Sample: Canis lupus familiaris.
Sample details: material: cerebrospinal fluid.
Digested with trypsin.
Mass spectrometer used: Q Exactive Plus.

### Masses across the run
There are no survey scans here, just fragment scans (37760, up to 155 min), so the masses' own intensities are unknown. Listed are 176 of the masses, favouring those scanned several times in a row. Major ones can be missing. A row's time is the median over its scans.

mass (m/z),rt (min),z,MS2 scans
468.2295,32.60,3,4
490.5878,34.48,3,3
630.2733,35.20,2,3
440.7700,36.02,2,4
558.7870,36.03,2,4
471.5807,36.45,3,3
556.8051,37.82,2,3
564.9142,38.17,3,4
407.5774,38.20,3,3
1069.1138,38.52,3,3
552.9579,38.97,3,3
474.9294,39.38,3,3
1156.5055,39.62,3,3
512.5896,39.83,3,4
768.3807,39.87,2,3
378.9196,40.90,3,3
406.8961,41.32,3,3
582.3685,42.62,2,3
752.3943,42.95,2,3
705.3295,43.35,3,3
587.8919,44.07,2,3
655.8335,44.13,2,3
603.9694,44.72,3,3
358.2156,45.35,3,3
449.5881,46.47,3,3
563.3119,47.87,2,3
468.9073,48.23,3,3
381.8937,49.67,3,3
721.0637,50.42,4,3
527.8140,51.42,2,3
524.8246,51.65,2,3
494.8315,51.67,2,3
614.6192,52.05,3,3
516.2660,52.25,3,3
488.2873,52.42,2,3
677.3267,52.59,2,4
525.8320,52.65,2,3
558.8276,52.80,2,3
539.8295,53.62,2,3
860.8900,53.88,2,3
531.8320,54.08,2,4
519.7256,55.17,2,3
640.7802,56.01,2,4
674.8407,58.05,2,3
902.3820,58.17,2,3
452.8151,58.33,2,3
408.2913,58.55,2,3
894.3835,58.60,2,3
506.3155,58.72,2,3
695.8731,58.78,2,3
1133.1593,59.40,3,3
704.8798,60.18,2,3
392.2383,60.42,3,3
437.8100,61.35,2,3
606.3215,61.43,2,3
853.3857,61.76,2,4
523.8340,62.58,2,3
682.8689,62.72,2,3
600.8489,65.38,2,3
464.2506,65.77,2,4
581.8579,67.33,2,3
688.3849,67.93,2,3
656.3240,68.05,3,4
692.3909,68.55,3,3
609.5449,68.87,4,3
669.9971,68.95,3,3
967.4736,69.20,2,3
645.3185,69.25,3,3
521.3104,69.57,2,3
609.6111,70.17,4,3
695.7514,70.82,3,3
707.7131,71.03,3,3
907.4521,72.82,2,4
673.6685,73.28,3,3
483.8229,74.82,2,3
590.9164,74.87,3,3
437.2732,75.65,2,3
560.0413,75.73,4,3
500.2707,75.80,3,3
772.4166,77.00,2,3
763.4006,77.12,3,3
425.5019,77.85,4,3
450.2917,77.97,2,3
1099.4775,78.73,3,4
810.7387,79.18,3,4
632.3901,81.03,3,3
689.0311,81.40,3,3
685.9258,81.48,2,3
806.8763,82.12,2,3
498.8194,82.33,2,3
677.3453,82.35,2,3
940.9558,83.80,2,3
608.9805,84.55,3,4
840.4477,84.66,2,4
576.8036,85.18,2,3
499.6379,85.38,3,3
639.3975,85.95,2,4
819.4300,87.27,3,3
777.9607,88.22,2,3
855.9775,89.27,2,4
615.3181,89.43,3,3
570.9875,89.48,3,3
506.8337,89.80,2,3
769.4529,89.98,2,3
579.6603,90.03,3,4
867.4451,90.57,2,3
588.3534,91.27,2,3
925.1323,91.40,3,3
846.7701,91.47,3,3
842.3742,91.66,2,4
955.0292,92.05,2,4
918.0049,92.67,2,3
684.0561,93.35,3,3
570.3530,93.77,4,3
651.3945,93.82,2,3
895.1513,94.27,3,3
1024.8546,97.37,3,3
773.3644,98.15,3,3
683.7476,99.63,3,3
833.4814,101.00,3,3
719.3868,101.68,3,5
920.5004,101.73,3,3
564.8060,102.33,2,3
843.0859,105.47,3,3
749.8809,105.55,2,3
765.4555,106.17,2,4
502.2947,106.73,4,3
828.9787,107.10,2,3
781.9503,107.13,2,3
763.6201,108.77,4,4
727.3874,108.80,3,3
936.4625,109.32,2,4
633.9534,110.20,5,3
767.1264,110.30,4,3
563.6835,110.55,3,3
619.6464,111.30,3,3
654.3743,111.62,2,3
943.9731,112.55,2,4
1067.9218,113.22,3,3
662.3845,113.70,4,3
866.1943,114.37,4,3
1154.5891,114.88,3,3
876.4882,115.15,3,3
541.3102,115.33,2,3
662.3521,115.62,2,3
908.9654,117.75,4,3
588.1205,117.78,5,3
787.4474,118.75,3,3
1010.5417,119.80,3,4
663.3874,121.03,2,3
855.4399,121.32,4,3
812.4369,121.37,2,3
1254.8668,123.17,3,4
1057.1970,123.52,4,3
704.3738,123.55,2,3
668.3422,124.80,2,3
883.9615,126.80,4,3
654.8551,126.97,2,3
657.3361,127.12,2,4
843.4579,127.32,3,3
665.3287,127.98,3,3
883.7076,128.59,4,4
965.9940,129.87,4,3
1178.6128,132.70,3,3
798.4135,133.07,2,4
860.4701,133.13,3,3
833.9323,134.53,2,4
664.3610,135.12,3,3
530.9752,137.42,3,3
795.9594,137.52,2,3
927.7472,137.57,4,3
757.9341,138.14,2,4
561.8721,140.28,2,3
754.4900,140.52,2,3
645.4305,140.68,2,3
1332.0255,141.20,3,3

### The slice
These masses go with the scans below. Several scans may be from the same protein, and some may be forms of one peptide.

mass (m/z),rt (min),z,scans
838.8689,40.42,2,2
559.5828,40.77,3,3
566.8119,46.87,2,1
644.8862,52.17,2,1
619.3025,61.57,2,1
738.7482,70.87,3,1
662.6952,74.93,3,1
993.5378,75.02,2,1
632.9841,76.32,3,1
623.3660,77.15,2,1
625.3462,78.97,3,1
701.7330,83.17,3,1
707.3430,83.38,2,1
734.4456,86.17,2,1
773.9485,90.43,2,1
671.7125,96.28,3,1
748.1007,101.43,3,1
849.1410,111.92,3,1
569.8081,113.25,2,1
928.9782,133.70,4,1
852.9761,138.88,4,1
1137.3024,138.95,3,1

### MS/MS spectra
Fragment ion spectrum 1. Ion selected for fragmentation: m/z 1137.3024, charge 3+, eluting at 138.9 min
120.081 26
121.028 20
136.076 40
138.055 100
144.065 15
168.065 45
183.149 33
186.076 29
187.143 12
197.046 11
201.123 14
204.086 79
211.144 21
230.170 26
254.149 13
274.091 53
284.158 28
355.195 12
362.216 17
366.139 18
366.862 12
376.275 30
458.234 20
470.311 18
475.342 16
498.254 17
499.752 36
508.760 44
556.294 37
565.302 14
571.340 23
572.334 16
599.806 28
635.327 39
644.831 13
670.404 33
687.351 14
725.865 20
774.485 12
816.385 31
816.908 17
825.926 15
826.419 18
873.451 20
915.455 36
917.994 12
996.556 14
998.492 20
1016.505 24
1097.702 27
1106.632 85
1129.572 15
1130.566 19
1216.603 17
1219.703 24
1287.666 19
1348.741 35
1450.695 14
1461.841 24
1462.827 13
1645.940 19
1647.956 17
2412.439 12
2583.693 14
ID: [TMT6plex]-GGVEDEVTLSAYVTIALLEIPLSTTHPVVR as its M+1 isotope (probable, 90%)
Protein: Alpha-2-macroglobulin (A2M, A0A8C0PDB0)
Identified fragments:
120.081 26 n/a
121.028 20 n/a
136.076 40 immonium Y
138.055 100 n/a
144.065 15 n/a
168.065 45 n/a
183.149 33 n/a
186.076 29 n/a
187.143 12 n/a
197.046 11 n/a
201.123 14 n/a
204.086 79 n/a
211.144 21 n/a
230.170 26 whole tag
254.149 13 n/a
274.091 53 n/a
284.158 28 n/a
355.195 12 n/a
362.216 17 n/a
366.139 18 n/a
366.862 12 n/a
376.275 30 n/a
458.234 20 n/a
470.311 18 y4+
475.342 16 n/a
498.254 17 n/a
499.752 36 n/a
508.760 44 n/a
556.294 37 n/a
565.302 14 n/a
571.340 23 n/a
572.334 16 b4+
599.806 28 n/a
635.327 39 n/a
644.831 13 n/a
670.404 33 n/a
687.351 14 b5+
725.865 20 n/a
774.485 12 n/a
816.385 31 b6+
816.908 17 n/a
825.926 15 n/a
826.419 18 n/a
873.451 20 n/a
915.455 36 b7+
917.994 12 n/a
996.556 14 n/a
998.492 20 b8-H2O+
1016.505 24 b8+
1097.702 27 n/a
1106.632 85 y10+
1129.572 15 b9+
1130.566 19 b9+ isotope
1216.603 17 b10+
1219.703 24 y11+
1287.666 19 b11+
1348.741 35 y12+
1450.695 14 b12+
1461.841 24 y13+
1462.827 13 n/a
1645.940 19 y15+
1647.956 17 n/a
2412.439 12 n/a
2583.693 14 n/a

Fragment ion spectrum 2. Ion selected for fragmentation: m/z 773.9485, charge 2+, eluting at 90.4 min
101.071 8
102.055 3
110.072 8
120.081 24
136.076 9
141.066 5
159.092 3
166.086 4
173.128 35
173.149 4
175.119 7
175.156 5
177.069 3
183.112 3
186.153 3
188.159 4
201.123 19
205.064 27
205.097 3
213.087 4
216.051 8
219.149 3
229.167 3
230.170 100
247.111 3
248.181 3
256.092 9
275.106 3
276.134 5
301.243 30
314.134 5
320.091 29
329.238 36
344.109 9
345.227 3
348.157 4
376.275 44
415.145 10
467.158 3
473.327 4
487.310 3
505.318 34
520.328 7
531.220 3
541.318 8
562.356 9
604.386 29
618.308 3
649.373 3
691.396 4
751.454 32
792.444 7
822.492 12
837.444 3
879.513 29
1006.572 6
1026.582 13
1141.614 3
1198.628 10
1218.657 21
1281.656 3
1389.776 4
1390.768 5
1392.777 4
ID: [TMT6plex]-VPDTITEWK[TMT6plex] (secure, 99%)
Protein: Alpha-2-macroglobulin (A2M, A0A8C0PDB0)
Identified fragments:
101.071 8 n/a
102.055 3 immonium E
110.072 8 n/a
120.081 24 n/a
136.076 9 n/a
141.066 5 n/a
159.092 3 immonium W
166.086 4 n/a
173.128 35 n/a
173.149 4 n/a
175.119 7 n/a
175.156 5 n/a
177.069 3 n/a
183.112 3 n/a
186.153 3 n/a
188.159 4 n/a
201.123 19 n/a
205.064 27 n/a
205.097 3 n/a
213.087 4 n/a
216.051 8 n/a
219.149 3 n/a
229.167 3 n/a
230.170 100 whole tag
247.111 3 n/a
248.181 3 n/a
256.092 9 n/a
275.106 3 n/a
276.134 5 n/a
301.243 30 a1+
314.134 5 internal PDT
320.091 29 n/a
329.238 36 b1+
344.109 9 n/a
345.227 3 n/a
348.157 4 n/a
376.275 44 y1+
415.145 10 n/a
467.158 3 n/a
473.327 4 n/a
487.310 3 n/a
505.318 34 n/a
520.328 7 n/a
531.220 3 n/a
541.318 8 b3+
562.356 9 y2+
604.386 29 n/a
618.308 3 n/a
649.373 3 n/a
691.396 4 y3+
751.454 32 n/a
792.444 7 y4+
822.492 12 n/a
837.444 3 n/a
879.513 29 n/a
1006.572 6 y6+
1026.582 13 n/a
1141.614 3 n/a
1198.628 10 n/a
1218.657 21 y8+
1281.656 3 n/a
1389.776 4 n/a
1390.768 5 n/a
1392.777 4 n/a

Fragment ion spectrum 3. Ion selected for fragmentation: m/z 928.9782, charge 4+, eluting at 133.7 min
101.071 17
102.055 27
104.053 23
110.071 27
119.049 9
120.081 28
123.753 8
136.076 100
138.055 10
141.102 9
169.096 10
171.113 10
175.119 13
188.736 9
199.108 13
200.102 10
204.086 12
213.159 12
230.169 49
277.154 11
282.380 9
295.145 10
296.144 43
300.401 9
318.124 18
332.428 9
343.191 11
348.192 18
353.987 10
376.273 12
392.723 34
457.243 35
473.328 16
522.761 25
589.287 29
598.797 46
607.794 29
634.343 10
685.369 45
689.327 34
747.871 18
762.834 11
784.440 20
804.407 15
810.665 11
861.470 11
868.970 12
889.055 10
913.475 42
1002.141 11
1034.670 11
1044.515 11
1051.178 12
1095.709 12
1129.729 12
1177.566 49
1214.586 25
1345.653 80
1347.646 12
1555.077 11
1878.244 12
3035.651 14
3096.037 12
ID: [TMT6plex]-APSAEVEMTSYVLLAYLVAQ[Deamidated]PAPTSEELTSASR as its M+1 isotope (uncertain, 60%) / [TMT6plex]-APSAEVEMTSYVLLAYLVAQPAPTSEELTSASR as its M+2 isotope (outside chance, 30%)
Protein: Alpha-2-macroglobulin (A2M, A0A8C0PDB0)
Identified fragments (first sequence):
101.071 17 n/a
102.055 27 immonium E
104.053 23 immonium M
110.071 27 n/a
119.049 9 n/a
120.081 28 n/a
123.753 8 n/a
136.076 100 immonium Y
138.055 10 n/a
141.102 9 n/a
169.096 10 n/a
171.113 10 n/a
175.119 13 y1+
188.736 9 n/a
199.108 13 n/a
200.102 10 n/a
204.086 12 n/a
213.159 12 n/a
230.169 49 whole tag
277.154 11 n/a
282.380 9 n/a
295.145 10 n/a
296.144 43 n/a
300.401 9 n/a
318.124 18 n/a
332.428 9 n/a
343.191 11 n/a
348.192 18 internal LAY
353.987 10 n/a
376.273 12 n/a
392.723 34 n/a
457.243 35 n/a
473.328 16 n/a
522.761 25 n/a
589.287 29 y11++
598.797 46 n/a
607.794 29 n/a
634.343 10 y6+
685.369 45 b5+
689.327 34 n/a
747.871 18 n/a
762.834 11 n/a
784.440 20 b6+
804.407 15 n/a
810.665 11 n/a
861.470 11 n/a
868.970 12 n/a
889.055 10 n/a
913.475 42 b7+
1002.141 11 n/a
1034.670 11 n/a
1044.515 11 b8+
1051.178 12 n/a
1095.709 12 n/a
1129.729 12 n/a
1177.566 49 y11+
1214.586 25 b10-H2O+
1345.653 80 y13+
1347.646 12 n/a
1555.077 11 n/a
1878.244 12 n/a
3035.651 14 n/a
3096.037 12 n/a

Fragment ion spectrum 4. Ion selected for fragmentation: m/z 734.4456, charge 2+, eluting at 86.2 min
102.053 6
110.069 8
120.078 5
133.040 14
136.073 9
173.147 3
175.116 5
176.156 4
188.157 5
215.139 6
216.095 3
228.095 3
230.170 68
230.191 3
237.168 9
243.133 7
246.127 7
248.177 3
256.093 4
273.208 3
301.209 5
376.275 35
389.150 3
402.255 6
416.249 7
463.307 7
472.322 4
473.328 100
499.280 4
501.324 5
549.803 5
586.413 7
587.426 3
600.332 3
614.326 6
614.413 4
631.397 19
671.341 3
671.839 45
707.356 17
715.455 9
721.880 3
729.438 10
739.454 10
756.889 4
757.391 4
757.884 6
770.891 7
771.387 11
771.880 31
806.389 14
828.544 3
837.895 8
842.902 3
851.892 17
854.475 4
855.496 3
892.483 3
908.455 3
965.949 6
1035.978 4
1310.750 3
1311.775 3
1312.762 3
ID: [TMT6plex]-ATVLN[Deamidated]YLSK[TMT6plex] (secure, 99%)
Protein: Alpha-2-macroglobulin (A2M, A0A8C0PDB0)
Identified fragments:
102.053 6 n/a
110.069 8 n/a
120.078 5 n/a
133.040 14 n/a
136.073 9 immonium Y
173.147 3 n/a
175.116 5 n/a
176.156 4 n/a
188.157 5 n/a
215.139 6 n/a
216.095 3 n/a
228.095 3 n/a
230.170 68 whole tag
230.191 3 n/a
237.168 9 n/a
243.133 7 n/a
246.127 7 n/a
248.177 3 n/a
256.093 4 n/a
273.208 3 a1+
301.209 5 b1+
376.275 35 y1+
389.150 3 n/a
402.255 6 b2+
416.249 7 n/a
463.307 7 y2+
472.322 4 n/a
473.328 100 a3+
499.280 4 n/a
501.324 5 b3+
549.803 5 n/a
586.413 7 a4+
587.426 3 n/a
600.332 3 n/a
614.326 6 n/a
614.413 4 b4+
631.397 19 n/a
671.341 3 n/a
671.839 45 n/a
707.356 17 n/a
715.455 9 n/a
721.880 3 n/a
729.438 10 b5+
739.454 10 y4+
756.889 4 n/a
757.391 4 n/a
757.884 6 n/a
770.891 7 n/a
771.387 11 n/a
771.880 31 n/a
806.389 14 n/a
828.544 3 n/a
837.895 8 n/a
842.902 3 n/a
851.892 17 n/a
854.475 4 y5+
855.496 3 n/a
892.483 3 b6+
908.455 3 n/a
965.949 6 n/a
1035.978 4 n/a
1310.750 3 n/a
1311.775 3 n/a
1312.762 3 n/a

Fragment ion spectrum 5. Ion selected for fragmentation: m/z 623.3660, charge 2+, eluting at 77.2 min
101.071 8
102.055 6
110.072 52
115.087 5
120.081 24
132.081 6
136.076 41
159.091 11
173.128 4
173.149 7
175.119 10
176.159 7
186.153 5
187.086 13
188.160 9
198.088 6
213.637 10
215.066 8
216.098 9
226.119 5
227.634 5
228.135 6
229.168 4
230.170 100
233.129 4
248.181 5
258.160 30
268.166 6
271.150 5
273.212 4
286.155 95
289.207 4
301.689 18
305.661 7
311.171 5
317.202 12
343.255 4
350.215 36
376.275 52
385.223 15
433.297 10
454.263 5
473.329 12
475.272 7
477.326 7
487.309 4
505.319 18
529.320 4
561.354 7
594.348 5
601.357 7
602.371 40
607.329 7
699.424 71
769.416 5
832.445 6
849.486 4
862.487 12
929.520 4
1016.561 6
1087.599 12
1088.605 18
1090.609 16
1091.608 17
ID: unknown

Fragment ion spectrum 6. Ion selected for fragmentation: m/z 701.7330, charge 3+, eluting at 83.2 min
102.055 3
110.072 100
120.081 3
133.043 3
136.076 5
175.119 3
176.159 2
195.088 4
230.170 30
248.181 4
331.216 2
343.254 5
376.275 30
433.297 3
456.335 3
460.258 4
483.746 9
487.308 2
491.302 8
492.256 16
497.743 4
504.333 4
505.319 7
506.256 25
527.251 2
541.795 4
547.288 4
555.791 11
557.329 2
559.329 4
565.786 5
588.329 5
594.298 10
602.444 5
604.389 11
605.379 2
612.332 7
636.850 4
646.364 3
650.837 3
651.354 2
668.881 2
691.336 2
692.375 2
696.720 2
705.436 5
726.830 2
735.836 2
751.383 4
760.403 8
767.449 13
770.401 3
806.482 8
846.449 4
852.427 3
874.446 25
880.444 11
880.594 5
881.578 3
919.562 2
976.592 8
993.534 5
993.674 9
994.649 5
ID: [TMT6plex]-TEVSNNHVLIYLDK[TMT6plex] (secure, 99%)
Protein: Alpha-2-macroglobulin (A2M, A0A8C0PDB0)
Identified fragments:
102.055 3 immonium E
110.072 100 immonium H
120.081 3 n/a
133.043 3 n/a
136.076 5 immonium Y
175.119 3 n/a
176.159 2 n/a
195.088 4 n/a
230.170 30 whole tag
248.181 4 n/a
331.216 2 b1+
343.254 5 n/a
376.275 30 y1+
433.297 3 n/a
456.335 3 n/a
460.258 4 b2+
483.746 9 n/a
487.308 2 n/a
491.302 8 y2+
492.256 16 n/a
497.743 4 b7-NH3++
504.333 4 n/a
505.319 7 n/a
506.256 25 b7++
527.251 2 n/a
541.795 4 n/a
547.288 4 n/a
555.791 11 b8++
557.329 2 n/a
559.329 4 b3+
565.786 5 n/a
588.329 5 n/a
594.298 10 n/a
602.444 5 n/a
604.389 11 y3+
605.379 2 n/a
612.332 7 b9++
636.850 4 n/a
646.364 3 b4+
650.837 3 n/a
651.354 2 n/a
668.881 2 b10++
691.336 2 n/a
692.375 2 n/a
696.720 2 n/a
705.436 5 n/a
726.830 2 n/a
735.836 2 n/a
751.383 4 n/a
760.403 8 b5+
767.449 13 y4+
770.401 3 n/a
806.482 8 n/a
846.449 4 a6+
852.427 3 n/a
874.446 25 b6+
880.444 11 n/a
880.594 5 n/a
881.578 3 n/a
919.562 2 n/a
976.592 8 y6-NH3+
993.534 5 n/a
993.674 9 n/a
994.649 5 n/a

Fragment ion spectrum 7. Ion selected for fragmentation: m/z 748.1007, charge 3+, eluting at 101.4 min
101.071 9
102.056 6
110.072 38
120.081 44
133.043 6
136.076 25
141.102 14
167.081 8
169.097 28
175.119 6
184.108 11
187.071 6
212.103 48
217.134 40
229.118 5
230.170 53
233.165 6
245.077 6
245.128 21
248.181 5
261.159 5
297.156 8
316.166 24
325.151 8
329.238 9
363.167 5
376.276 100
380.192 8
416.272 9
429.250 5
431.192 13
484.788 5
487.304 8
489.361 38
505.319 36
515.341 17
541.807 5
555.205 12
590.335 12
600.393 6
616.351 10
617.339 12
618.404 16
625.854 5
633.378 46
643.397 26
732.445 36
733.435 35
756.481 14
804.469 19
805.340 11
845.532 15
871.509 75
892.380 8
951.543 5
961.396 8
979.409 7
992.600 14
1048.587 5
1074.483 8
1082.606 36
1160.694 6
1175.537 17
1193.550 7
ID: [TMT6plex]-VSVQLDPNPAFLVQEK[TMT6plex] (secure, 99%)
Protein: Alpha-2-macroglobulin (A2M, A0A8C0PDB0)
Identified fragments:
101.071 9 immonium Q
102.056 6 immonium E
110.072 38 n/a
120.081 44 immonium F
133.043 6 n/a
136.076 25 n/a
141.102 14 internal PA-CO
167.081 8 n/a
169.097 28 internal PA
175.119 6 n/a
184.108 11 internal PN-CO
187.071 6 n/a
212.103 48 internal PN
217.134 40 n/a
229.118 5 internal LD
230.170 53 whole tag
233.165 6 internal FL-CO
245.077 6 n/a
245.128 21 n/a
248.181 5 n/a
261.159 5 internal FL
297.156 8 n/a
316.166 24 internal PAF
325.151 8 n/a
329.238 9 b1+
363.167 5 n/a
376.276 100 y1+
380.192 8 internal PNPA
416.272 9 b2+
429.250 5 internal PAFL
431.192 13 n/a
484.788 5 n/a
487.304 8 y2-H2O+
489.361 38 n/a
505.319 36 y2+
515.341 17 b3+
541.807 5 n/a
555.205 12 n/a
590.335 12 n/a
600.393 6 n/a
616.351 10 y3-NH3+
617.339 12 n/a
618.404 16 n/a
625.854 5 n/a
633.378 46 y3+
643.397 26 b4+
732.445 36 y4+
733.435 35 n/a
756.481 14 b5+
804.469 19 n/a
805.340 11 n/a
845.532 15 y5+
871.509 75 b6+
892.380 8 n/a
951.543 5 b7-NH3+
961.396 8 n/a
979.409 7 n/a
992.600 14 y6+
1048.587 5 n/a
1074.483 8 n/a
1082.606 36 b8+
1160.694 6 y8+
1175.537 17 n/a
1193.550 7 n/a

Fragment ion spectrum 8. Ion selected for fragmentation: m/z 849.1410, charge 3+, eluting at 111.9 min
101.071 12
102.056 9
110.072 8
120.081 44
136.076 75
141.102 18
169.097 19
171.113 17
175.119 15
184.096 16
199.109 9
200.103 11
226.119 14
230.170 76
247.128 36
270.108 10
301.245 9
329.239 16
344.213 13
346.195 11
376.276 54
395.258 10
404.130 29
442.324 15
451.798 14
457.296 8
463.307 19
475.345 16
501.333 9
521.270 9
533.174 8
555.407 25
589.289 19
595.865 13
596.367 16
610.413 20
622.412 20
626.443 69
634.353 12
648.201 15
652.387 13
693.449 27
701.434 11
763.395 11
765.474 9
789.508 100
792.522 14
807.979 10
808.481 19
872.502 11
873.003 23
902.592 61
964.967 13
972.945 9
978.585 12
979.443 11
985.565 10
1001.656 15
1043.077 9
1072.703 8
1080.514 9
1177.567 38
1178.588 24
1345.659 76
ID: [TMT6plex]-VLLAYLVAQPAPTSEELTSASR (secure, 99%)
Protein: Alpha-2-macroglobulin (A2M, A0A8C0PDB0)
Identified fragments:
101.071 12 immonium Q
102.056 9 immonium E
110.072 8 n/a
120.081 44 n/a
136.076 75 immonium Y
141.102 18 internal PA-CO
169.097 19 internal PA
171.113 17 internal VA
175.119 15 y1+
184.096 16 n/a
199.109 9 internal PT
200.103 11 internal AQ
226.119 14 internal QP
230.170 76 whole tag
247.128 36 n/a
270.108 10 n/a
301.245 9 a1+
329.239 16 b1+
344.213 13 n/a
346.195 11 n/a
376.276 54 n/a
395.258 10 n/a
404.130 29 n/a
442.324 15 b2+
451.798 14 n/a
457.296 8 n/a
463.307 19 n/a
475.345 16 n/a
501.333 9 n/a
521.270 9 y5+
533.174 8 n/a
555.407 25 b3+
589.289 19 y11++
595.865 13 n/a
596.367 16 n/a
610.413 20 n/a
622.412 20 n/a
626.443 69 b4+
634.353 12 y6+
648.201 15 n/a
652.387 13 n/a
693.449 27 n/a
701.434 11 n/a
763.395 11 y7+
765.474 9 n/a
789.508 100 b5+
792.522 14 n/a
807.979 10 n/a
808.481 19 n/a
872.502 11 n/a
873.003 23 n/a
902.592 61 b6+
964.967 13 n/a
972.945 9 n/a
978.585 12 n/a
979.443 11 n/a
985.565 10 n/a
1001.656 15 b7+
1043.077 9 n/a
1072.703 8 b8+
1080.514 9 y10+
1177.567 38 y11+
1178.588 24 n/a
1345.659 76 y13+

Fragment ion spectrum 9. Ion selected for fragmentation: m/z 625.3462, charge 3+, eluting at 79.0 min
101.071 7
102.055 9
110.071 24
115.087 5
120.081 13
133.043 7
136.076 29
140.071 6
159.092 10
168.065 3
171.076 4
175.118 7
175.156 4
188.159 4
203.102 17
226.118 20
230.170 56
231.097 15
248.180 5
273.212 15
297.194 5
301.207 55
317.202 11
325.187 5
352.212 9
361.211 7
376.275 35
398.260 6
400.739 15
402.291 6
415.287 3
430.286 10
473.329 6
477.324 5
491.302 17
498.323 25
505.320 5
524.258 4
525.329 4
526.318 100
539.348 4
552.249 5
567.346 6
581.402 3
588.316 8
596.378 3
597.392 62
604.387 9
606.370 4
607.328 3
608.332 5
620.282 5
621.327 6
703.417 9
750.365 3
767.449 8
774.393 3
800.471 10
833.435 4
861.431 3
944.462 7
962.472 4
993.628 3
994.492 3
Relative to scan 6, the neutral mass is about 229.16 Da lighter. Recurring here: scan 6's y1+, y2+, y3+ and y4+. Shifted by that mass: scan 6's b2+ to 231.097.
ID: TEVSNNHVLIYLDK[TMT6plex] (secure, 99%)
Protein: Alpha-2-macroglobulin (A2M, A0A8C0PDB0)
Identified fragments:
101.071 7 n/a
102.055 9 immonium E
110.071 24 immonium H
115.087 5 n/a
120.081 13 n/a
133.043 7 n/a
136.076 29 immonium Y
140.071 6 n/a
159.092 10 n/a
168.065 3 n/a
171.076 4 n/a
175.118 7 n/a
175.156 4 n/a
188.159 4 n/a
203.102 17 a2+
226.118 20 n/a
230.170 56 whole tag
231.097 15 b2+
248.180 5 n/a
273.212 15 n/a
297.194 5 n/a
301.207 55 n/a
317.202 11 n/a
325.187 5 n/a
352.212 9 n/a
361.211 7 n/a
376.275 35 y1+
398.260 6 n/a
400.739 15 n/a
402.291 6 n/a
415.287 3 n/a
430.286 10 n/a
473.329 6 n/a
477.324 5 n/a
491.302 17 y2+
498.323 25 n/a
505.320 5 n/a
524.258 4 n/a
525.329 4 n/a
526.318 100 n/a
539.348 4 n/a
552.249 5 n/a
567.346 6 n/a
581.402 3 n/a
588.316 8 n/a
596.378 3 n/a
597.392 62 n/a
604.387 9 y3+
606.370 4 y8-H2O++
607.328 3 n/a
608.332 5 n/a
620.282 5 n/a
621.327 6 n/a
703.417 9 n/a
750.365 3 n/a
767.449 8 y4+
774.393 3 n/a
800.471 10 n/a
833.435 4 n/a
861.431 3 n/a
944.462 7 n/a
962.472 4 n/a
993.628 3 y6+
994.492 3 b9+

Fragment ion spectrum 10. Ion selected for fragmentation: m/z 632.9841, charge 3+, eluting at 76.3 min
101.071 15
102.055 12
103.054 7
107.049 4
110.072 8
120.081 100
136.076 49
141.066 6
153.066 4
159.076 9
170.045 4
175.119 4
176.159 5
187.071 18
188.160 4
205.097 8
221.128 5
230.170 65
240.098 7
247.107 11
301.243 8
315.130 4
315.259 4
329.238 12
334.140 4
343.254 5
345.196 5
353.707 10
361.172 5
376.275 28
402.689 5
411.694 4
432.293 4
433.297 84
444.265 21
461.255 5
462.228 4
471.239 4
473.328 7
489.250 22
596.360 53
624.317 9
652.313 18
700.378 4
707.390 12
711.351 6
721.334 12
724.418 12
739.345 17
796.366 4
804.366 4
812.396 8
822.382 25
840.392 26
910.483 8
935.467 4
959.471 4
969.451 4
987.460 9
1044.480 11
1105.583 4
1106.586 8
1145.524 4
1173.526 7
ID: [TMT6plex]-DGSYSTFGEQYGK[TMT6plex] (secure, 99%)
Protein: Alpha-2-macroglobulin (A2M, A0A8C0PDB0)
Identified fragments:
101.071 15 immonium Q
102.055 12 immonium E
103.054 7 n/a
107.049 4 n/a
110.072 8 n/a
120.081 100 immonium F
136.076 49 immonium Y
141.066 6 n/a
153.066 4 n/a
159.076 9 internal GE-CO
170.045 4 n/a
175.119 4 n/a
176.159 5 n/a
187.071 18 internal GE
188.160 4 n/a
205.097 8 internal FG
221.128 5 n/a
230.170 65 whole tag
240.098 7 n/a
247.107 11 n/a
301.243 8 n/a
315.130 4 internal GEQ
315.259 4 n/a
329.238 12 n/a
334.140 4 internal FGE
343.254 5 n/a
345.196 5 b1+
353.707 10 n/a
361.172 5 n/a
376.275 28 y1+
402.689 5 n/a
411.694 4 n/a
432.293 4 n/a
433.297 84 y2+
444.265 21 n/a
461.255 5 a3+
462.228 4 n/a
471.239 4 b3-H2O+
473.328 7 n/a
489.250 22 b3+
596.360 53 y3+
624.317 9 a4+
652.313 18 b4+
700.378 4 n/a
707.390 12 y4-NH3+
711.351 6 a5+
721.334 12 b5-H2O+
724.418 12 y4+
739.345 17 b5+
796.366 4 n/a
804.366 4 n/a
812.396 8 a6+
822.382 25 b6-H2O+
840.392 26 b6+
910.483 8 y6+
935.467 4 n/a
959.471 4 a7+
969.451 4 b7-H2O+
987.460 9 b7+
1044.480 11 b8+
1105.583 4 n/a
1106.586 8 n/a
1145.524 4 a9+
1173.526 7 b9+

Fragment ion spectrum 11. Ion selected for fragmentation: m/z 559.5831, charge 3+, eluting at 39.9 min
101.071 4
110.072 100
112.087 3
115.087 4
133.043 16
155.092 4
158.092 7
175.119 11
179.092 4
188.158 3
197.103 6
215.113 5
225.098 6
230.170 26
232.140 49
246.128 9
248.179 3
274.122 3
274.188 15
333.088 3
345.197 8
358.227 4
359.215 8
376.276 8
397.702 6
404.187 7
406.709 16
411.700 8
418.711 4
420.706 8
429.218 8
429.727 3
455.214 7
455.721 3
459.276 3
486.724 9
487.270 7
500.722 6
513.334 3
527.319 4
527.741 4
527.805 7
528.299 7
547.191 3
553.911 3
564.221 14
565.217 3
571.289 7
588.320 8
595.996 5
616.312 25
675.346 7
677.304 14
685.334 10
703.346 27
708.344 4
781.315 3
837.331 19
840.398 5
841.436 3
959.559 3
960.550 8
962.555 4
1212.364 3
ID: [TMT6plex]-EQESHC[Carbamidomethyl]IC[Carbamidomethyl]GN[Deamidated]GR (secure, 99%)
Protein: Alpha-2-macroglobulin (A2M, A0A8C0PDB0)
Identified fragments:
101.071 4 immonium Q
110.072 100 immonium H
112.087 3 immonium R-NH3
115.087 4 n/a
133.043 16 immonium C(cam)
155.092 4 n/a
158.092 7 y1-NH3+
175.119 11 y1+
179.092 4 n/a
188.158 3 n/a
197.103 6 internal SH-CO
215.113 5 y2-NH3+
225.098 6 internal SH
230.170 26 whole tag
232.140 49 y2+
246.128 9 internal C[Carbamidomethyl]I-CO
248.179 3 n/a
274.122 3 internal C[Carbamidomethyl]I
274.188 15 n/a
333.088 3 internal C[Carbamidomethyl]GN[Deamidated]
345.197 8 n/a
358.227 4 n/a
359.215 8 b1+
376.276 8 n/a
397.702 6 n/a
404.187 7 y4+
406.709 16 n/a
411.700 8 b5-H2O++
418.711 4 n/a
420.706 8 b5++
429.218 8 n/a
429.727 3 n/a
455.214 7 n/a
455.721 3 n/a
459.276 3 a2+
486.724 9 n/a
487.270 7 b2+
500.722 6 b6++
513.334 3 n/a
527.319 4 n/a
527.741 4 n/a
527.805 7 n/a
528.299 7 n/a
547.191 3 y5-NH3+
553.911 3 precursor-NH3+++
564.221 14 y5+
565.217 3 n/a
571.289 7 n/a
588.320 8 a3+
595.996 5 n/a
616.312 25 b3+
675.346 7 a4+
677.304 14 y6+
685.334 10 b4-H2O+
703.346 27 b4+
708.344 4 n/a
781.315 3 n/a
837.331 19 y7+
840.398 5 b5+
841.436 3 n/a
959.559 3 n/a
960.550 8 n/a
962.555 4 n/a
1212.364 3 n/a

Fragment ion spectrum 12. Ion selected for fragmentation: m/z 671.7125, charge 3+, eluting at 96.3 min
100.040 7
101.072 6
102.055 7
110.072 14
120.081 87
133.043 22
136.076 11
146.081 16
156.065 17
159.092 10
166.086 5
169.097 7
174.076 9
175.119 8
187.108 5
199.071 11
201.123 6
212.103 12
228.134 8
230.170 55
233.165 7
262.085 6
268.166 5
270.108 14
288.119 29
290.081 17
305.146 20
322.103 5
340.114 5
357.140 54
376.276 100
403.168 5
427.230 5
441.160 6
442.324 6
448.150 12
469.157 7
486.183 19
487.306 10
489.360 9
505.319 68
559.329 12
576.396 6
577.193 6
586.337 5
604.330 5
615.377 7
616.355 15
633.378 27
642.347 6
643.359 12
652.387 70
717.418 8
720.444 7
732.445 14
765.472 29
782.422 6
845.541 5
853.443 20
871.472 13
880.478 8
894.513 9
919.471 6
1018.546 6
Against scan 7, the neutral mass is about 229.16 Da lighter. Recurring here: that scan's y1+, y2+, y3+ and y4+. Moved by the same mass: that scan's b2+ to 187.108, b6+ to 642.347, b8+ to 853.443.
ID: VSVQLDPNPAFLVQEK[TMT6plex] (secure, 99%)
Protein: Alpha-2-macroglobulin (A2M, A0A8C0PDB0)
Identified fragments:
100.040 7 n/a
101.072 6 immonium Q
102.055 7 immonium E
110.072 14 n/a
120.081 87 immonium F
133.043 22 n/a
136.076 11 n/a
146.081 16 n/a
156.065 17 n/a
159.092 10 n/a
166.086 5 n/a
169.097 7 b2-H2O+
174.076 9 n/a
175.119 8 n/a
187.108 5 b2+
199.071 11 n/a
201.123 6 n/a
212.103 12 n/a
228.134 8 n/a
230.170 55 whole tag
233.165 7 n/a
262.085 6 n/a
268.166 5 b3-H2O+
270.108 14 n/a
288.119 29 n/a
290.081 17 n/a
305.146 20 n/a
322.103 5 n/a
340.114 5 n/a
357.140 54 n/a
376.276 100 y1+
403.168 5 n/a
427.230 5 n/a
441.160 6 n/a
442.324 6 n/a
448.150 12 n/a
469.157 7 n/a
486.183 19 n/a
487.306 10 y2-H2O+
489.360 9 n/a
505.319 68 y2+
559.329 12 n/a
576.396 6 n/a
577.193 6 n/a
586.337 5 n/a
604.330 5 n/a
615.377 7 n/a
616.355 15 y3-NH3+
633.378 27 y3+
642.347 6 b6+
643.359 12 n/a
652.387 70 n/a
717.418 8 n/a
720.444 7 n/a
732.445 14 y4+
765.472 29 n/a
782.422 6 n/a
845.541 5 n/a
853.443 20 b8+
871.472 13 n/a
880.478 8 n/a
894.513 9 n/a
919.471 6 n/a
1018.546 6 n/a

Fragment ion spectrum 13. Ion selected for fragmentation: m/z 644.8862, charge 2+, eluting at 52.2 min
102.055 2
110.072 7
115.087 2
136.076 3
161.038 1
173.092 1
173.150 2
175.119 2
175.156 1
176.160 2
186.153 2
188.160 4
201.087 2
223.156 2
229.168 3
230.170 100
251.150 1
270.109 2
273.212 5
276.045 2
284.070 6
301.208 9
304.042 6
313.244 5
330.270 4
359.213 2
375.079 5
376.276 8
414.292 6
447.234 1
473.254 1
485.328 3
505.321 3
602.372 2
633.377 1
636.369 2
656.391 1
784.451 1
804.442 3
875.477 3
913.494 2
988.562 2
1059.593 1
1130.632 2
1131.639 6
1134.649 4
ID: [TMT6plex]-ALAGNQEK[TMT6plex] (secure, 99%)
Protein: Alpha-2-macroglobulin (A2M, A0A8C0PDB0)
Identified fragments:
102.055 2 immonium E
110.072 7 n/a
115.087 2 n/a
136.076 3 n/a
161.038 1 n/a
173.092 1 n/a
173.150 2 n/a
175.119 2 n/a
175.156 1 n/a
176.160 2 n/a
186.153 2 n/a
188.160 4 n/a
201.087 2 n/a
223.156 2 n/a
229.168 3 n/a
230.170 100 whole tag
251.150 1 n/a
270.109 2 n/a
273.212 5 a1+
276.045 2 n/a
284.070 6 n/a
301.208 9 b1+
304.042 6 n/a
313.244 5 n/a
330.270 4 n/a
359.213 2 n/a
375.079 5 n/a
376.276 8 y1+
414.292 6 b2+
447.234 1 n/a
473.254 1 n/a
485.328 3 b3+
505.321 3 y2+
602.372 2 n/a
633.377 1 y3+
636.369 2 precursor-NH3++
656.391 1 b5+
784.451 1 b6+
804.442 3 y5+
875.477 3 y6+
913.494 2 b7+
988.562 2 y7+
1059.593 1 n/a
1130.632 2 n/a
1131.639 6 n/a
1134.649 4 n/a

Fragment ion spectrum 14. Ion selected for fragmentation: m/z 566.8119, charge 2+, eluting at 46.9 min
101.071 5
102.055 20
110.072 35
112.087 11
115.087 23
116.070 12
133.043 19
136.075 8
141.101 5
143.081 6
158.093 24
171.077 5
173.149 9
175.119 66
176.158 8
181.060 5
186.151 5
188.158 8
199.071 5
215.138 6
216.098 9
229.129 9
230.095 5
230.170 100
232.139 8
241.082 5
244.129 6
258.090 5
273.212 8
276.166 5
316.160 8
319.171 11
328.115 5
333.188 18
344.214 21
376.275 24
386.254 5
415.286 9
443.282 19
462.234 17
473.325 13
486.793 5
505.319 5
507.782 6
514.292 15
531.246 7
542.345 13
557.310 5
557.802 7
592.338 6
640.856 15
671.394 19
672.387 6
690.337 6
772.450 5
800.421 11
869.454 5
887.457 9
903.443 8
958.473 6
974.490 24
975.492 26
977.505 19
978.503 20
ID: [TMT6plex]-NVVEESAR (secure, 99%)
Protein: Alpha-2-macroglobulin (A2M, A0A8C0PDB0)
Identified fragments:
101.071 5 n/a
102.055 20 immonium E
110.072 35 n/a
112.087 11 immonium R-NH3
115.087 23 n/a
116.070 12 n/a
133.043 19 n/a
136.075 8 n/a
141.101 5 n/a
143.081 6 n/a
158.093 24 y1-NH3+
171.077 5 n/a
173.149 9 n/a
175.119 66 y1+
176.158 8 n/a
181.060 5 n/a
186.151 5 n/a
188.158 8 n/a
199.071 5 n/a
215.138 6 n/a
216.098 9 n/a
229.129 9 y2-NH3+
230.095 5 n/a
230.170 100 whole tag
232.139 8 n/a
241.082 5 n/a
244.129 6 n/a
258.090 5 n/a
273.212 8 n/a
276.166 5 n/a
316.160 8 y3-NH3+
319.171 11 n/a
328.115 5 n/a
333.188 18 y3+
344.214 21 b1+
376.275 24 n/a
386.254 5 n/a
415.286 9 a2+
443.282 19 b2+
462.234 17 y4+
473.325 13 n/a
486.793 5 n/a
505.319 5 n/a
507.782 6 n/a
514.292 15 n/a
531.246 7 n/a
542.345 13 b3+
557.310 5 n/a
557.802 7 precursor-H2O++
592.338 6 n/a
640.856 15 n/a
671.394 19 b4+
672.387 6 n/a
690.337 6 y6+
772.450 5 n/a
800.421 11 b5+
869.454 5 b6-H2O+
887.457 9 b6+
903.443 8 n/a
958.473 6 n/a
974.490 24 n/a
975.492 26 n/a
977.505 19 n/a
978.503 20 n/a

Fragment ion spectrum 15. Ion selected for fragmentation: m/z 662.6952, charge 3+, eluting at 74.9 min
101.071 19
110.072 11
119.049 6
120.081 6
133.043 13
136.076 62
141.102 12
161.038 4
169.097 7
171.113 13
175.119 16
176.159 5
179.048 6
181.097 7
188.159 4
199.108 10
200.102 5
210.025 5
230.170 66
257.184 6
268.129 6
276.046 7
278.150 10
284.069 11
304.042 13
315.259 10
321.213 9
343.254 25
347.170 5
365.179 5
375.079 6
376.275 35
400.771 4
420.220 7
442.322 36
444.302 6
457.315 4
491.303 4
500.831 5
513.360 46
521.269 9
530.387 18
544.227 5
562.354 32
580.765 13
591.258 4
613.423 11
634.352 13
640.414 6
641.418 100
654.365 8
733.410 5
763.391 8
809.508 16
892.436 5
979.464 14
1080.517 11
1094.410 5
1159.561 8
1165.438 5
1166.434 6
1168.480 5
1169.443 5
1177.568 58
Relative to scan 8, the neutral mass is about 559.34 Da lighter. Shared peaks include scan 8's y1+, y5+, y6+, y7+, y10+ and y11+. Shifted by that mass: scan 8's b6+ to 343.254 (b1+ here), b7+ to 442.322 (b2+ here), b8+ to 513.360 (b3+ here).
ID: [TMT6plex]-LVAQPAPTSEELTSASR (secure, 99%)
Protein: Alpha-2-macroglobulin (A2M, A0A8C0PDB0)
Identified fragments:
101.071 19 immonium Q
110.072 11 n/a
119.049 6 n/a
120.081 6 n/a
133.043 13 n/a
136.076 62 n/a
141.102 12 internal PA-CO
161.038 4 n/a
169.097 7 internal PA
171.113 13 internal VA
175.119 16 y1+
176.159 5 n/a
179.048 6 n/a
181.097 7 internal PT-H2O
188.159 4 n/a
199.108 10 internal PT
200.102 5 internal AQ
210.025 5 n/a
230.170 66 whole tag
257.184 6 n/a
268.129 6 n/a
276.046 7 n/a
278.150 10 n/a
284.069 11 n/a
304.042 13 n/a
315.259 10 a1+
321.213 9 n/a
343.254 25 b1+
347.170 5 n/a
365.179 5 n/a
375.079 6 n/a
376.275 35 n/a
400.771 4 n/a
420.220 7 y4+
442.322 36 b2+
444.302 6 n/a
457.315 4 n/a
491.303 4 n/a
500.831 5 n/a
513.360 46 b3+
521.269 9 y5+
530.387 18 n/a
544.227 5 internal PTSEE
562.354 32 n/a
580.765 13 n/a
591.258 4 n/a
613.423 11 a4+
634.352 13 y6+
640.414 6 n/a
641.418 100 b4+
654.365 8 n/a
733.410 5 n/a
763.391 8 y7+
809.508 16 b6+
892.436 5 y8+
979.464 14 y9+
1080.517 11 y10+
1094.410 5 n/a
1159.561 8 y11-H2O+
1165.438 5 n/a
1166.434 6 n/a
1168.480 5 n/a
1169.443 5 n/a
1177.568 58 y11+

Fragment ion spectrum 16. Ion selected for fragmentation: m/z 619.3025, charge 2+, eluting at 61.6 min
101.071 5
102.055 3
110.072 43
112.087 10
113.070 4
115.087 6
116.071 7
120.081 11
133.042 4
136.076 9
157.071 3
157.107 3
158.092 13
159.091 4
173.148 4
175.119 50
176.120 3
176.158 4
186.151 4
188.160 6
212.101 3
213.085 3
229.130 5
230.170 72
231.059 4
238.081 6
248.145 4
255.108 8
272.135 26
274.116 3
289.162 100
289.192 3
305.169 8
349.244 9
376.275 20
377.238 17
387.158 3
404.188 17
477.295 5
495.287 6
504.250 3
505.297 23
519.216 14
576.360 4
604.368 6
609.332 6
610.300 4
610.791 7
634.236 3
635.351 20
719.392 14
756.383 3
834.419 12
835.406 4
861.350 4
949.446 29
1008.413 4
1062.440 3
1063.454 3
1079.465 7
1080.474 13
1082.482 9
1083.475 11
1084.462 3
ID: [TMT6plex]-FQVDDDNR (secure, 99%)
Protein: Alpha-2-macroglobulin (A2M, A0A8C0PDB0)
Identified fragments:
101.071 5 immonium Q
102.055 3 n/a
110.072 43 n/a
112.087 10 immonium R-NH3
113.070 4 n/a
115.087 6 n/a
116.071 7 n/a
120.081 11 immonium F
133.042 4 n/a
136.076 9 n/a
157.071 3 n/a
157.107 3 y1-H2O+
158.092 13 y1-NH3+
159.091 4 n/a
173.148 4 n/a
175.119 50 y1+
176.120 3 n/a
176.158 4 n/a
186.151 4 n/a
188.160 6 n/a
212.101 3 n/a
213.085 3 n/a
229.130 5 n/a
230.170 72 whole tag
231.059 4 n/a
238.081 6 n/a
248.145 4 n/a
255.108 8 n/a
272.135 26 y2-NH3+
274.116 3 n/a
289.162 100 y2+
289.192 3 n/a
305.169 8 n/a
349.244 9 a1+
376.275 20 n/a
377.238 17 b1+
387.158 3 y3-NH3+
404.188 17 y3+
477.295 5 n/a
495.287 6 n/a
504.250 3 n/a
505.297 23 b2+
519.216 14 y4+
576.360 4 n/a
604.368 6 b3+
609.332 6 n/a
610.300 4 precursor-H2O++
610.791 7 precursor-NH3++
634.236 3 n/a
635.351 20 n/a
719.392 14 b4+
756.383 3 n/a
834.419 12 b5+
835.406 4 n/a
861.350 4 n/a
949.446 29 b6+
1008.413 4 n/a
1062.440 3 n/a
1063.454 3 n/a
1079.465 7 n/a
1080.474 13 n/a
1082.482 9 n/a
1083.475 11 n/a
1084.462 3 n/a

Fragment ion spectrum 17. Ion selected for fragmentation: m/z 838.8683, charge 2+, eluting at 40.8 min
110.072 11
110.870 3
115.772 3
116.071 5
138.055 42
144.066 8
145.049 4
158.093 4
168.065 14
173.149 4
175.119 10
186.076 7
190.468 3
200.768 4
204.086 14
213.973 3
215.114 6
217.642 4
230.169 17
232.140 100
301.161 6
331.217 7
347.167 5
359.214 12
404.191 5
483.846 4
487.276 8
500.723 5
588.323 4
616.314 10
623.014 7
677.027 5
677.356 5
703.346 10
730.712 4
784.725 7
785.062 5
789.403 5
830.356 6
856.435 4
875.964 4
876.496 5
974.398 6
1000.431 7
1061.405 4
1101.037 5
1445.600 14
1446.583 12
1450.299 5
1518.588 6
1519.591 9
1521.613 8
The same neutral mass as scan 11, at another charge. Recurring here: that scan's b1+, b2+, b3+, b4+, b6++, y1+, y2+ and y4+.
ID: [TMT6plex]-EQESHC[Carbamidomethyl]IC[Carbamidomethyl]GN[Deamidated]GR (secure, 99%)
Protein: Alpha-2-macroglobulin (A2M, A0A8C0PDB0)
Identified fragments:
110.072 11 immonium H
110.870 3 n/a
115.772 3 n/a
116.071 5 n/a
138.055 42 n/a
144.066 8 n/a
145.049 4 n/a
158.093 4 y1-NH3+
168.065 14 n/a
173.149 4 n/a
175.119 10 y1+
186.076 7 n/a
190.468 3 n/a
200.768 4 n/a
204.086 14 n/a
213.973 3 n/a
215.114 6 y2-NH3+
217.642 4 n/a
230.169 17 whole tag
232.140 100 y2+
301.161 6 n/a
331.217 7 a1+
347.167 5 y3+
359.214 12 b1+
404.191 5 y4+
483.846 4 n/a
487.276 8 b2+
500.723 5 b6++
588.323 4 a3+
616.314 10 b3+
623.014 7 n/a
677.027 5 n/a
677.356 5 n/a
703.346 10 b4+
730.712 4 n/a
784.725 7 n/a
785.062 5 n/a
789.403 5 n/a
830.356 6 precursor-NH3++
856.435 4 n/a
875.964 4 n/a
876.496 5 n/a
974.398 6 y8+
1000.431 7 b6+
1061.405 4 n/a
1101.037 5 n/a
1445.600 14 b10+
1446.583 12 n/a
1450.299 5 n/a
1518.588 6 n/a
1519.591 9 n/a
1521.613 8 n/a

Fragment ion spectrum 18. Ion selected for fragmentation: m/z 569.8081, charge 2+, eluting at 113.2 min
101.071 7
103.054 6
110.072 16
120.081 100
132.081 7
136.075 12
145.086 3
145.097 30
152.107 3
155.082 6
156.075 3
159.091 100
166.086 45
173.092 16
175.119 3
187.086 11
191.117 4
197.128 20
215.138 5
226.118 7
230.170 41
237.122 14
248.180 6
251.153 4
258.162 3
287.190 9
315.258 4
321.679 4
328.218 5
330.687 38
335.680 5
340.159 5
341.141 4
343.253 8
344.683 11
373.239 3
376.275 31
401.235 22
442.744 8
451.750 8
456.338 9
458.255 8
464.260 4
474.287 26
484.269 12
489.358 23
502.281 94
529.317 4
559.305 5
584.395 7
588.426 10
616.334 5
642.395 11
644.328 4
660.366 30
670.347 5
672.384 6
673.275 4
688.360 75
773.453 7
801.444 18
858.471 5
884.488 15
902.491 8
ID: [TMT6plex]-GNTWLTAF (secure, 99%)
Protein: Alpha-2-macroglobulin (A2M, A0A8C0PDB0)
Identified fragments:
101.071 7 n/a
103.054 6 n/a
110.072 16 n/a
120.081 100 immonium F
132.081 7 n/a
136.075 12 n/a
145.086 3 n/a
145.097 30 internal TA-CO
152.107 3 n/a
155.082 6 internal TA-H2O
156.075 3 n/a
159.091 100 immonium W
166.086 45 y1+
173.092 16 internal TA
175.119 3 n/a
187.086 11 n/a
191.117 4 n/a
197.128 20 internal LT-H2O
215.138 5 internal LT
226.118 7 n/a
230.170 41 whole tag
237.122 14 y2+
248.180 6 n/a
251.153 4 n/a
258.162 3 n/a
287.190 9 b1+
315.258 4 n/a
321.679 4 n/a
328.218 5 n/a
330.687 38 n/a
335.680 5 n/a
340.159 5 n/a
341.141 4 n/a
343.253 8 n/a
344.683 11 n/a
373.239 3 a2+
376.275 31 n/a
401.235 22 b2+
442.744 8 n/a
451.750 8 n/a
456.338 9 n/a
458.255 8 n/a
464.260 4 n/a
474.287 26 a3+
484.269 12 b3-H2O+
489.358 23 n/a
502.281 94 b3+
529.317 4 n/a
559.305 5 n/a
584.395 7 n/a
588.426 10 n/a
616.334 5 n/a
642.395 11 n/a
644.328 4 n/a
660.366 30 a4+
670.347 5 b4-H2O+
672.384 6 n/a
673.275 4 n/a
688.360 75 b4+
773.453 7 a5+
801.444 18 b5+
858.471 5 n/a
884.488 15 b6-H2O+
902.491 8 b6+

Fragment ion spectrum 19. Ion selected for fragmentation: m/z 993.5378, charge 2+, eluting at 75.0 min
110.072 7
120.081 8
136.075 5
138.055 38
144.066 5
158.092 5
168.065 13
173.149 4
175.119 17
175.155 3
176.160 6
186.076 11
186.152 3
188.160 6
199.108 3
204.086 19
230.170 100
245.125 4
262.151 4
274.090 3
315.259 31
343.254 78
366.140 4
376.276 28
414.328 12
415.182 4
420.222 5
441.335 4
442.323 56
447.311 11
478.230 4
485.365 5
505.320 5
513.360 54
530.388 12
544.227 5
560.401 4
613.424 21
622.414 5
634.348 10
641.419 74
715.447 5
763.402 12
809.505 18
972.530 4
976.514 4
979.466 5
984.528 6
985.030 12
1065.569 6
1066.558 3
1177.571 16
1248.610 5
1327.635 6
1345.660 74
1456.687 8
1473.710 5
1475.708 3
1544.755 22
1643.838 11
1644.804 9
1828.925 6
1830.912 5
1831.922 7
Same neutral mass as scan 15, in a different charge state and at about the same time. Shared peaks include scan 15's b4+, b6+, y1+, y4+, y6+, y7+, y9+ and y11+.
ID: [TMT6plex]-LVAQPAPTSEELTSASR (secure, 99%)
Protein: Alpha-2-macroglobulin (A2M, A0A8C0PDB0)
Identified fragments:
110.072 7 n/a
120.081 8 n/a
136.075 5 n/a
138.055 38 n/a
144.066 5 n/a
158.092 5 y1-NH3+
168.065 13 n/a
173.149 4 n/a
175.119 17 y1+
175.155 3 n/a
176.160 6 n/a
186.076 11 n/a
186.152 3 n/a
188.160 6 n/a
199.108 3 internal PT
204.086 19 n/a
230.170 100 whole tag
245.125 4 y2-NH3+
262.151 4 y2+
274.090 3 n/a
315.259 31 a1+
343.254 78 b1+
366.140 4 n/a
376.276 28 n/a
414.328 12 a2+
415.182 4 internal PTSE
420.222 5 y4+
441.335 4 n/a
442.323 56 b2+
447.311 11 n/a
478.230 4 n/a
485.365 5 a3+
505.320 5 n/a
513.360 54 b3+
530.388 12 n/a
544.227 5 internal PTSEE
560.401 4 n/a
613.424 21 a4+
622.414 5 n/a
634.348 10 y6+
641.419 74 b4+
715.447 5 n/a
763.402 12 y7+
809.505 18 b6+
972.530 4 n/a
976.514 4 n/a
979.466 5 y9+
984.528 6 precursor-H2O++
985.030 12 precursor-NH3++
1065.569 6 n/a
1066.558 3 n/a
1177.571 16 y11+
1248.610 5 y12+
1327.635 6 n/a
1345.660 74 y13+
1456.687 8 y14-NH3+
1473.710 5 y14+
1475.708 3 n/a
1544.755 22 y15+
1643.838 11 n/a
1644.804 9 n/a
1828.925 6 n/a
1830.912 5 n/a
1831.922 7 n/a

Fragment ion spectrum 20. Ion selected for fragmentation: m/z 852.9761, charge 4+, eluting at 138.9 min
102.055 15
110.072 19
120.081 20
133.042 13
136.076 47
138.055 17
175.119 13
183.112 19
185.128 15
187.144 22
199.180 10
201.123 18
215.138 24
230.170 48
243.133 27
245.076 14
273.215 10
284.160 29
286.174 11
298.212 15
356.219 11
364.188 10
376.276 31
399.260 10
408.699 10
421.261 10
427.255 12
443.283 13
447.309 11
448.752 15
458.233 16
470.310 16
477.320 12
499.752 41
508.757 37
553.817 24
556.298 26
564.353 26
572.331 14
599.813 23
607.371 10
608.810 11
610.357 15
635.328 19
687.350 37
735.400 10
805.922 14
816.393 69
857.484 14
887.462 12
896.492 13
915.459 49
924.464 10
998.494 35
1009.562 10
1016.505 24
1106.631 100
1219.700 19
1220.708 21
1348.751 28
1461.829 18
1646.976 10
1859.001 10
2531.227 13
ID: [TMT6plex]-GGVEDEVTLSAYVTIALLEIPLSTTHPVVR (secure, 99%)
Protein: Alpha-2-macroglobulin (A2M, A0A8C0PDB0)
Identified fragments:
102.055 15 immonium E
110.072 19 immonium H
120.081 20 n/a
133.042 13 n/a
136.076 47 immonium Y
138.055 17 n/a
175.119 13 y1+
183.112 19 internal VT-H2O
185.128 15 internal IA
187.144 22 internal TL-CO
199.180 10 n/a
201.123 18 internal VT
215.138 24 internal TL
230.170 48 whole tag
243.133 27 internal LE
245.076 14 internal ED
273.215 10 n/a
284.160 29 n/a
286.174 11 internal TIA
298.212 15 internal IAL
356.219 11 internal LLE
364.188 10 internal YVT
376.276 31 n/a
399.260 10 internal TIAL
408.699 10 n/a
421.261 10 n/a
427.255 12 internal ALLE
443.283 13 b3+
447.309 11 n/a
448.752 15 y8++
458.233 16 n/a
470.310 16 y4+
477.320 12 n/a
499.752 41 n/a
508.757 37 n/a
553.817 24 y10++
556.298 26 n/a
564.353 26 n/a
572.331 14 b4+
599.813 23 n/a
607.371 10 y5+
608.810 11 n/a
610.357 15 y11++
635.328 19 n/a
687.350 37 b5+
735.400 10 n/a
805.922 14 n/a
816.393 69 b6+
857.484 14 n/a
887.462 12 a7+
896.492 13 y8+
915.459 49 b7+
924.464 10 n/a
998.494 35 b8-H2O+
1009.562 10 y9+
1016.505 24 b8+
1106.631 100 y10+
1219.700 19 y11+
1220.708 21 y11+ isotope
1348.751 28 y12+
1461.829 18 y13+
1646.976 10 n/a
1859.001 10 n/a
2531.227 13 n/a

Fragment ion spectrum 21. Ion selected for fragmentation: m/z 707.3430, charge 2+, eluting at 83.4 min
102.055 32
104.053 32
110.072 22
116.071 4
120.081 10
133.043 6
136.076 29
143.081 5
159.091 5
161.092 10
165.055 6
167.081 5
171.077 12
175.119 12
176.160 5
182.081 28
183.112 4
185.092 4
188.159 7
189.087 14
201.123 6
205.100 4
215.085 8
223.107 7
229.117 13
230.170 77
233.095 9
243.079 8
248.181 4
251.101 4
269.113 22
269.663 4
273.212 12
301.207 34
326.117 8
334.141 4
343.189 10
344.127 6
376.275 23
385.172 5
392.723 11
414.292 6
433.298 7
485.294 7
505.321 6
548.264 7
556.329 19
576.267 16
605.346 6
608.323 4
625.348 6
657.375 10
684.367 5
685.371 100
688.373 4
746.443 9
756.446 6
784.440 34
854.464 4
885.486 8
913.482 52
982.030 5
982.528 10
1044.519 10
ID: [TMT6plex]-APSAEVEMTSY (secure, 99%)
Protein: Alpha-2-macroglobulin (A2M, A0A8C0PDB0)
Identified fragments:
102.055 32 immonium E
104.053 32 immonium M
110.072 22 n/a
116.071 4 n/a
120.081 10 n/a
133.043 6 n/a
136.076 29 immonium Y
143.081 5 n/a
159.091 5 n/a
161.092 10 internal TS-CO
165.055 6 n/a
167.081 5 internal PS-H2O
171.077 12 internal TS-H2O
175.119 12 n/a
176.160 5 n/a
182.081 28 y1+
183.112 4 n/a
185.092 4 internal PS
188.159 7 n/a
189.087 14 internal TS
201.123 6 internal EV-CO
205.100 4 internal MT-CO
215.085 8 internal MT-H2O
223.107 7 n/a
229.117 13 internal EV
230.170 77 whole tag
233.095 9 internal MT
243.079 8 n/a
248.181 4 n/a
251.101 4 y2-H2O+
269.113 22 y2+
269.663 4 n/a
273.212 12 a1+
301.207 34 b1+
326.117 8 n/a
334.141 4 n/a
343.189 10 n/a
344.127 6 n/a
376.275 23 n/a
385.172 5 internal PSAE
392.723 11 n/a
414.292 6 n/a
433.298 7 n/a
485.294 7 b3+
505.321 6 n/a
548.264 7 n/a
556.329 19 b4+
576.267 16 n/a
605.346 6 n/a
608.323 4 n/a
625.348 6 n/a
657.375 10 a5+
684.367 5 n/a
685.371 100 b5+
688.373 4 n/a
746.443 9 n/a
756.446 6 a6+
784.440 34 b6+
854.464 4 n/a
885.486 8 a7+
913.482 52 b7+
982.030 5 n/a
982.528 10 n/a
1044.519 10 b8+

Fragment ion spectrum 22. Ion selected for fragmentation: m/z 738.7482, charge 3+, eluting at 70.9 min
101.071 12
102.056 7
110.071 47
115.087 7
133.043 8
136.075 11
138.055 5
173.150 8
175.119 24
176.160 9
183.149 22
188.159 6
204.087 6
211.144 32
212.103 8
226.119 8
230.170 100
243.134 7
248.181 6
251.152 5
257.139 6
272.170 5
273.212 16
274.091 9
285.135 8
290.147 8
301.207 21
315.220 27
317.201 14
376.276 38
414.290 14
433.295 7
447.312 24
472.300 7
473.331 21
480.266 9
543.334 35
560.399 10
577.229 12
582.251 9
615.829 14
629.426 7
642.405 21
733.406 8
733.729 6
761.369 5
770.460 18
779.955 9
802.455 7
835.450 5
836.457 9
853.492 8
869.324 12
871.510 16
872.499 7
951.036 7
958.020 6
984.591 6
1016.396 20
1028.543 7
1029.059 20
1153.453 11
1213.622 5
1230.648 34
ID: [TMT6plex]-ALEVQTLPQTC[Carbamidomethyl]DRPK[TMT6plex] (secure, 99%)
Protein: Alpha-2-macroglobulin (A2M, A0A8C0PDB0)
Identified fragments:
101.071 12 immonium Q
102.056 7 immonium E
110.071 47 n/a
115.087 7 n/a
133.043 8 immonium C(cam)
136.075 11 n/a
138.055 5 n/a
173.150 8 n/a
175.119 24 n/a
176.160 9 n/a
183.149 22 n/a
188.159 6 n/a
204.087 6 n/a
211.144 32 n/a
212.103 8 n/a
226.119 8 n/a
230.170 100 whole tag
243.134 7 n/a
248.181 6 n/a
251.152 5 n/a
257.139 6 n/a
272.170 5 n/a
273.212 16 a1+
274.091 9 n/a
285.135 8 n/a
290.147 8 n/a
301.207 21 b1+
315.220 27 y3++
317.201 14 n/a
376.276 38 y1+
414.290 14 b2+
433.295 7 n/a
447.312 24 n/a
472.300 7 n/a
473.331 21 y2+
480.266 9 n/a
543.334 35 b3+
560.399 10 n/a
577.229 12 n/a
582.251 9 n/a
615.829 14 y8++
629.426 7 y3+
642.405 21 b4+
733.406 8 n/a
733.729 6 n/a
761.369 5 n/a
770.460 18 b5+
779.955 9 n/a
802.455 7 n/a
835.450 5 n/a
836.457 9 y12++
853.492 8 b6-H2O+
869.324 12 n/a
871.510 16 b6+
872.499 7 n/a
951.036 7 n/a
958.020 6 n/a
984.591 6 b7+
1016.396 20 n/a
1028.543 7 n/a
1029.059 20 n/a
1153.453 11 n/a
1213.622 5 y8-NH3+
1230.648 34 y8+

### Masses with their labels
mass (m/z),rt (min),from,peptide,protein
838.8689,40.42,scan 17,[TMT6plex]-EQESHC[Carbamidomethyl]IC[Carbamidomethyl]GN[Deamidated]GR,A2M
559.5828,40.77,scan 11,[TMT6plex]-EQESHC[Carbamidomethyl]IC[Carbamidomethyl]GN[Deamidated]GR,A2M
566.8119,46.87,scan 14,[TMT6plex]-NVVEESAR,A2M
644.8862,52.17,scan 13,[TMT6plex]-ALAGNQEK[TMT6plex],A2M
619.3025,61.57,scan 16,[TMT6plex]-FQVDDDNR,A2M
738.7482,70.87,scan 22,[TMT6plex]-ALEVQTLPQTC[Carbamidomethyl]DRPK[TMT6plex],A2M
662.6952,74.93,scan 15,[TMT6plex]-LVAQPAPTSEELTSASR,A2M
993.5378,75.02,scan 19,[TMT6plex]-LVAQPAPTSEELTSASR,A2M
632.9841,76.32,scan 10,[TMT6plex]-DGSYSTFGEQYGK[TMT6plex],A2M
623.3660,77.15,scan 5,unlabelled,-
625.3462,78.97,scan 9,TEVSNNHVLIYLDK[TMT6plex],A2M
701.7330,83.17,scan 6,[TMT6plex]-TEVSNNHVLIYLDK[TMT6plex],A2M
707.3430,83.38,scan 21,[TMT6plex]-APSAEVEMTSY,A2M
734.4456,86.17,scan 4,[TMT6plex]-ATVLN[Deamidated]YLSK[TMT6plex],A2M
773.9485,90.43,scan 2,[TMT6plex]-VPDTITEWK[TMT6plex],A2M
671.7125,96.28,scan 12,VSVQLDPNPAFLVQEK[TMT6plex],A2M
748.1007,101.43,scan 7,[TMT6plex]-VSVQLDPNPAFLVQEK[TMT6plex],A2M
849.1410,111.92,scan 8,[TMT6plex]-VLLAYLVAQPAPTSEELTSASR,A2M
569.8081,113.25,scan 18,[TMT6plex]-GNTWLTAF,A2M
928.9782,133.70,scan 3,[TMT6plex]-APSAEVEMTSYVLLAYLVAQ[Deamidated]PAPTSEELTSASR as its M+1 isotope (uncertain),A2M
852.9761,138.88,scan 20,[TMT6plex]-GGVEDEVTLSAYVTIALLEIPLSTTHPVVR,A2M
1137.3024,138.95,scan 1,[TMT6plex]-GGVEDEVTLSAYVTIALLEIPLSTTHPVVR as its M+1 isotope,A2M

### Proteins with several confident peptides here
- Scans 1, 2, 3, 4, 6, 7, 8, 9, 10, 11, 12, 13, 14, 15, 16, 17, 18, 19, 20, 21 and 22: 16 peptides of Alpha-2-macroglobulin (A2M, A0A8C0PDB0). These scans cover residues 761-769, 815-823, 827-854, 939-946, 1023-1035, 1038-1045, 1094-1123, 1156-1163, 1202-1234, 1291-1298, 1343-1357 and 1409-1422 of its 1475 residues.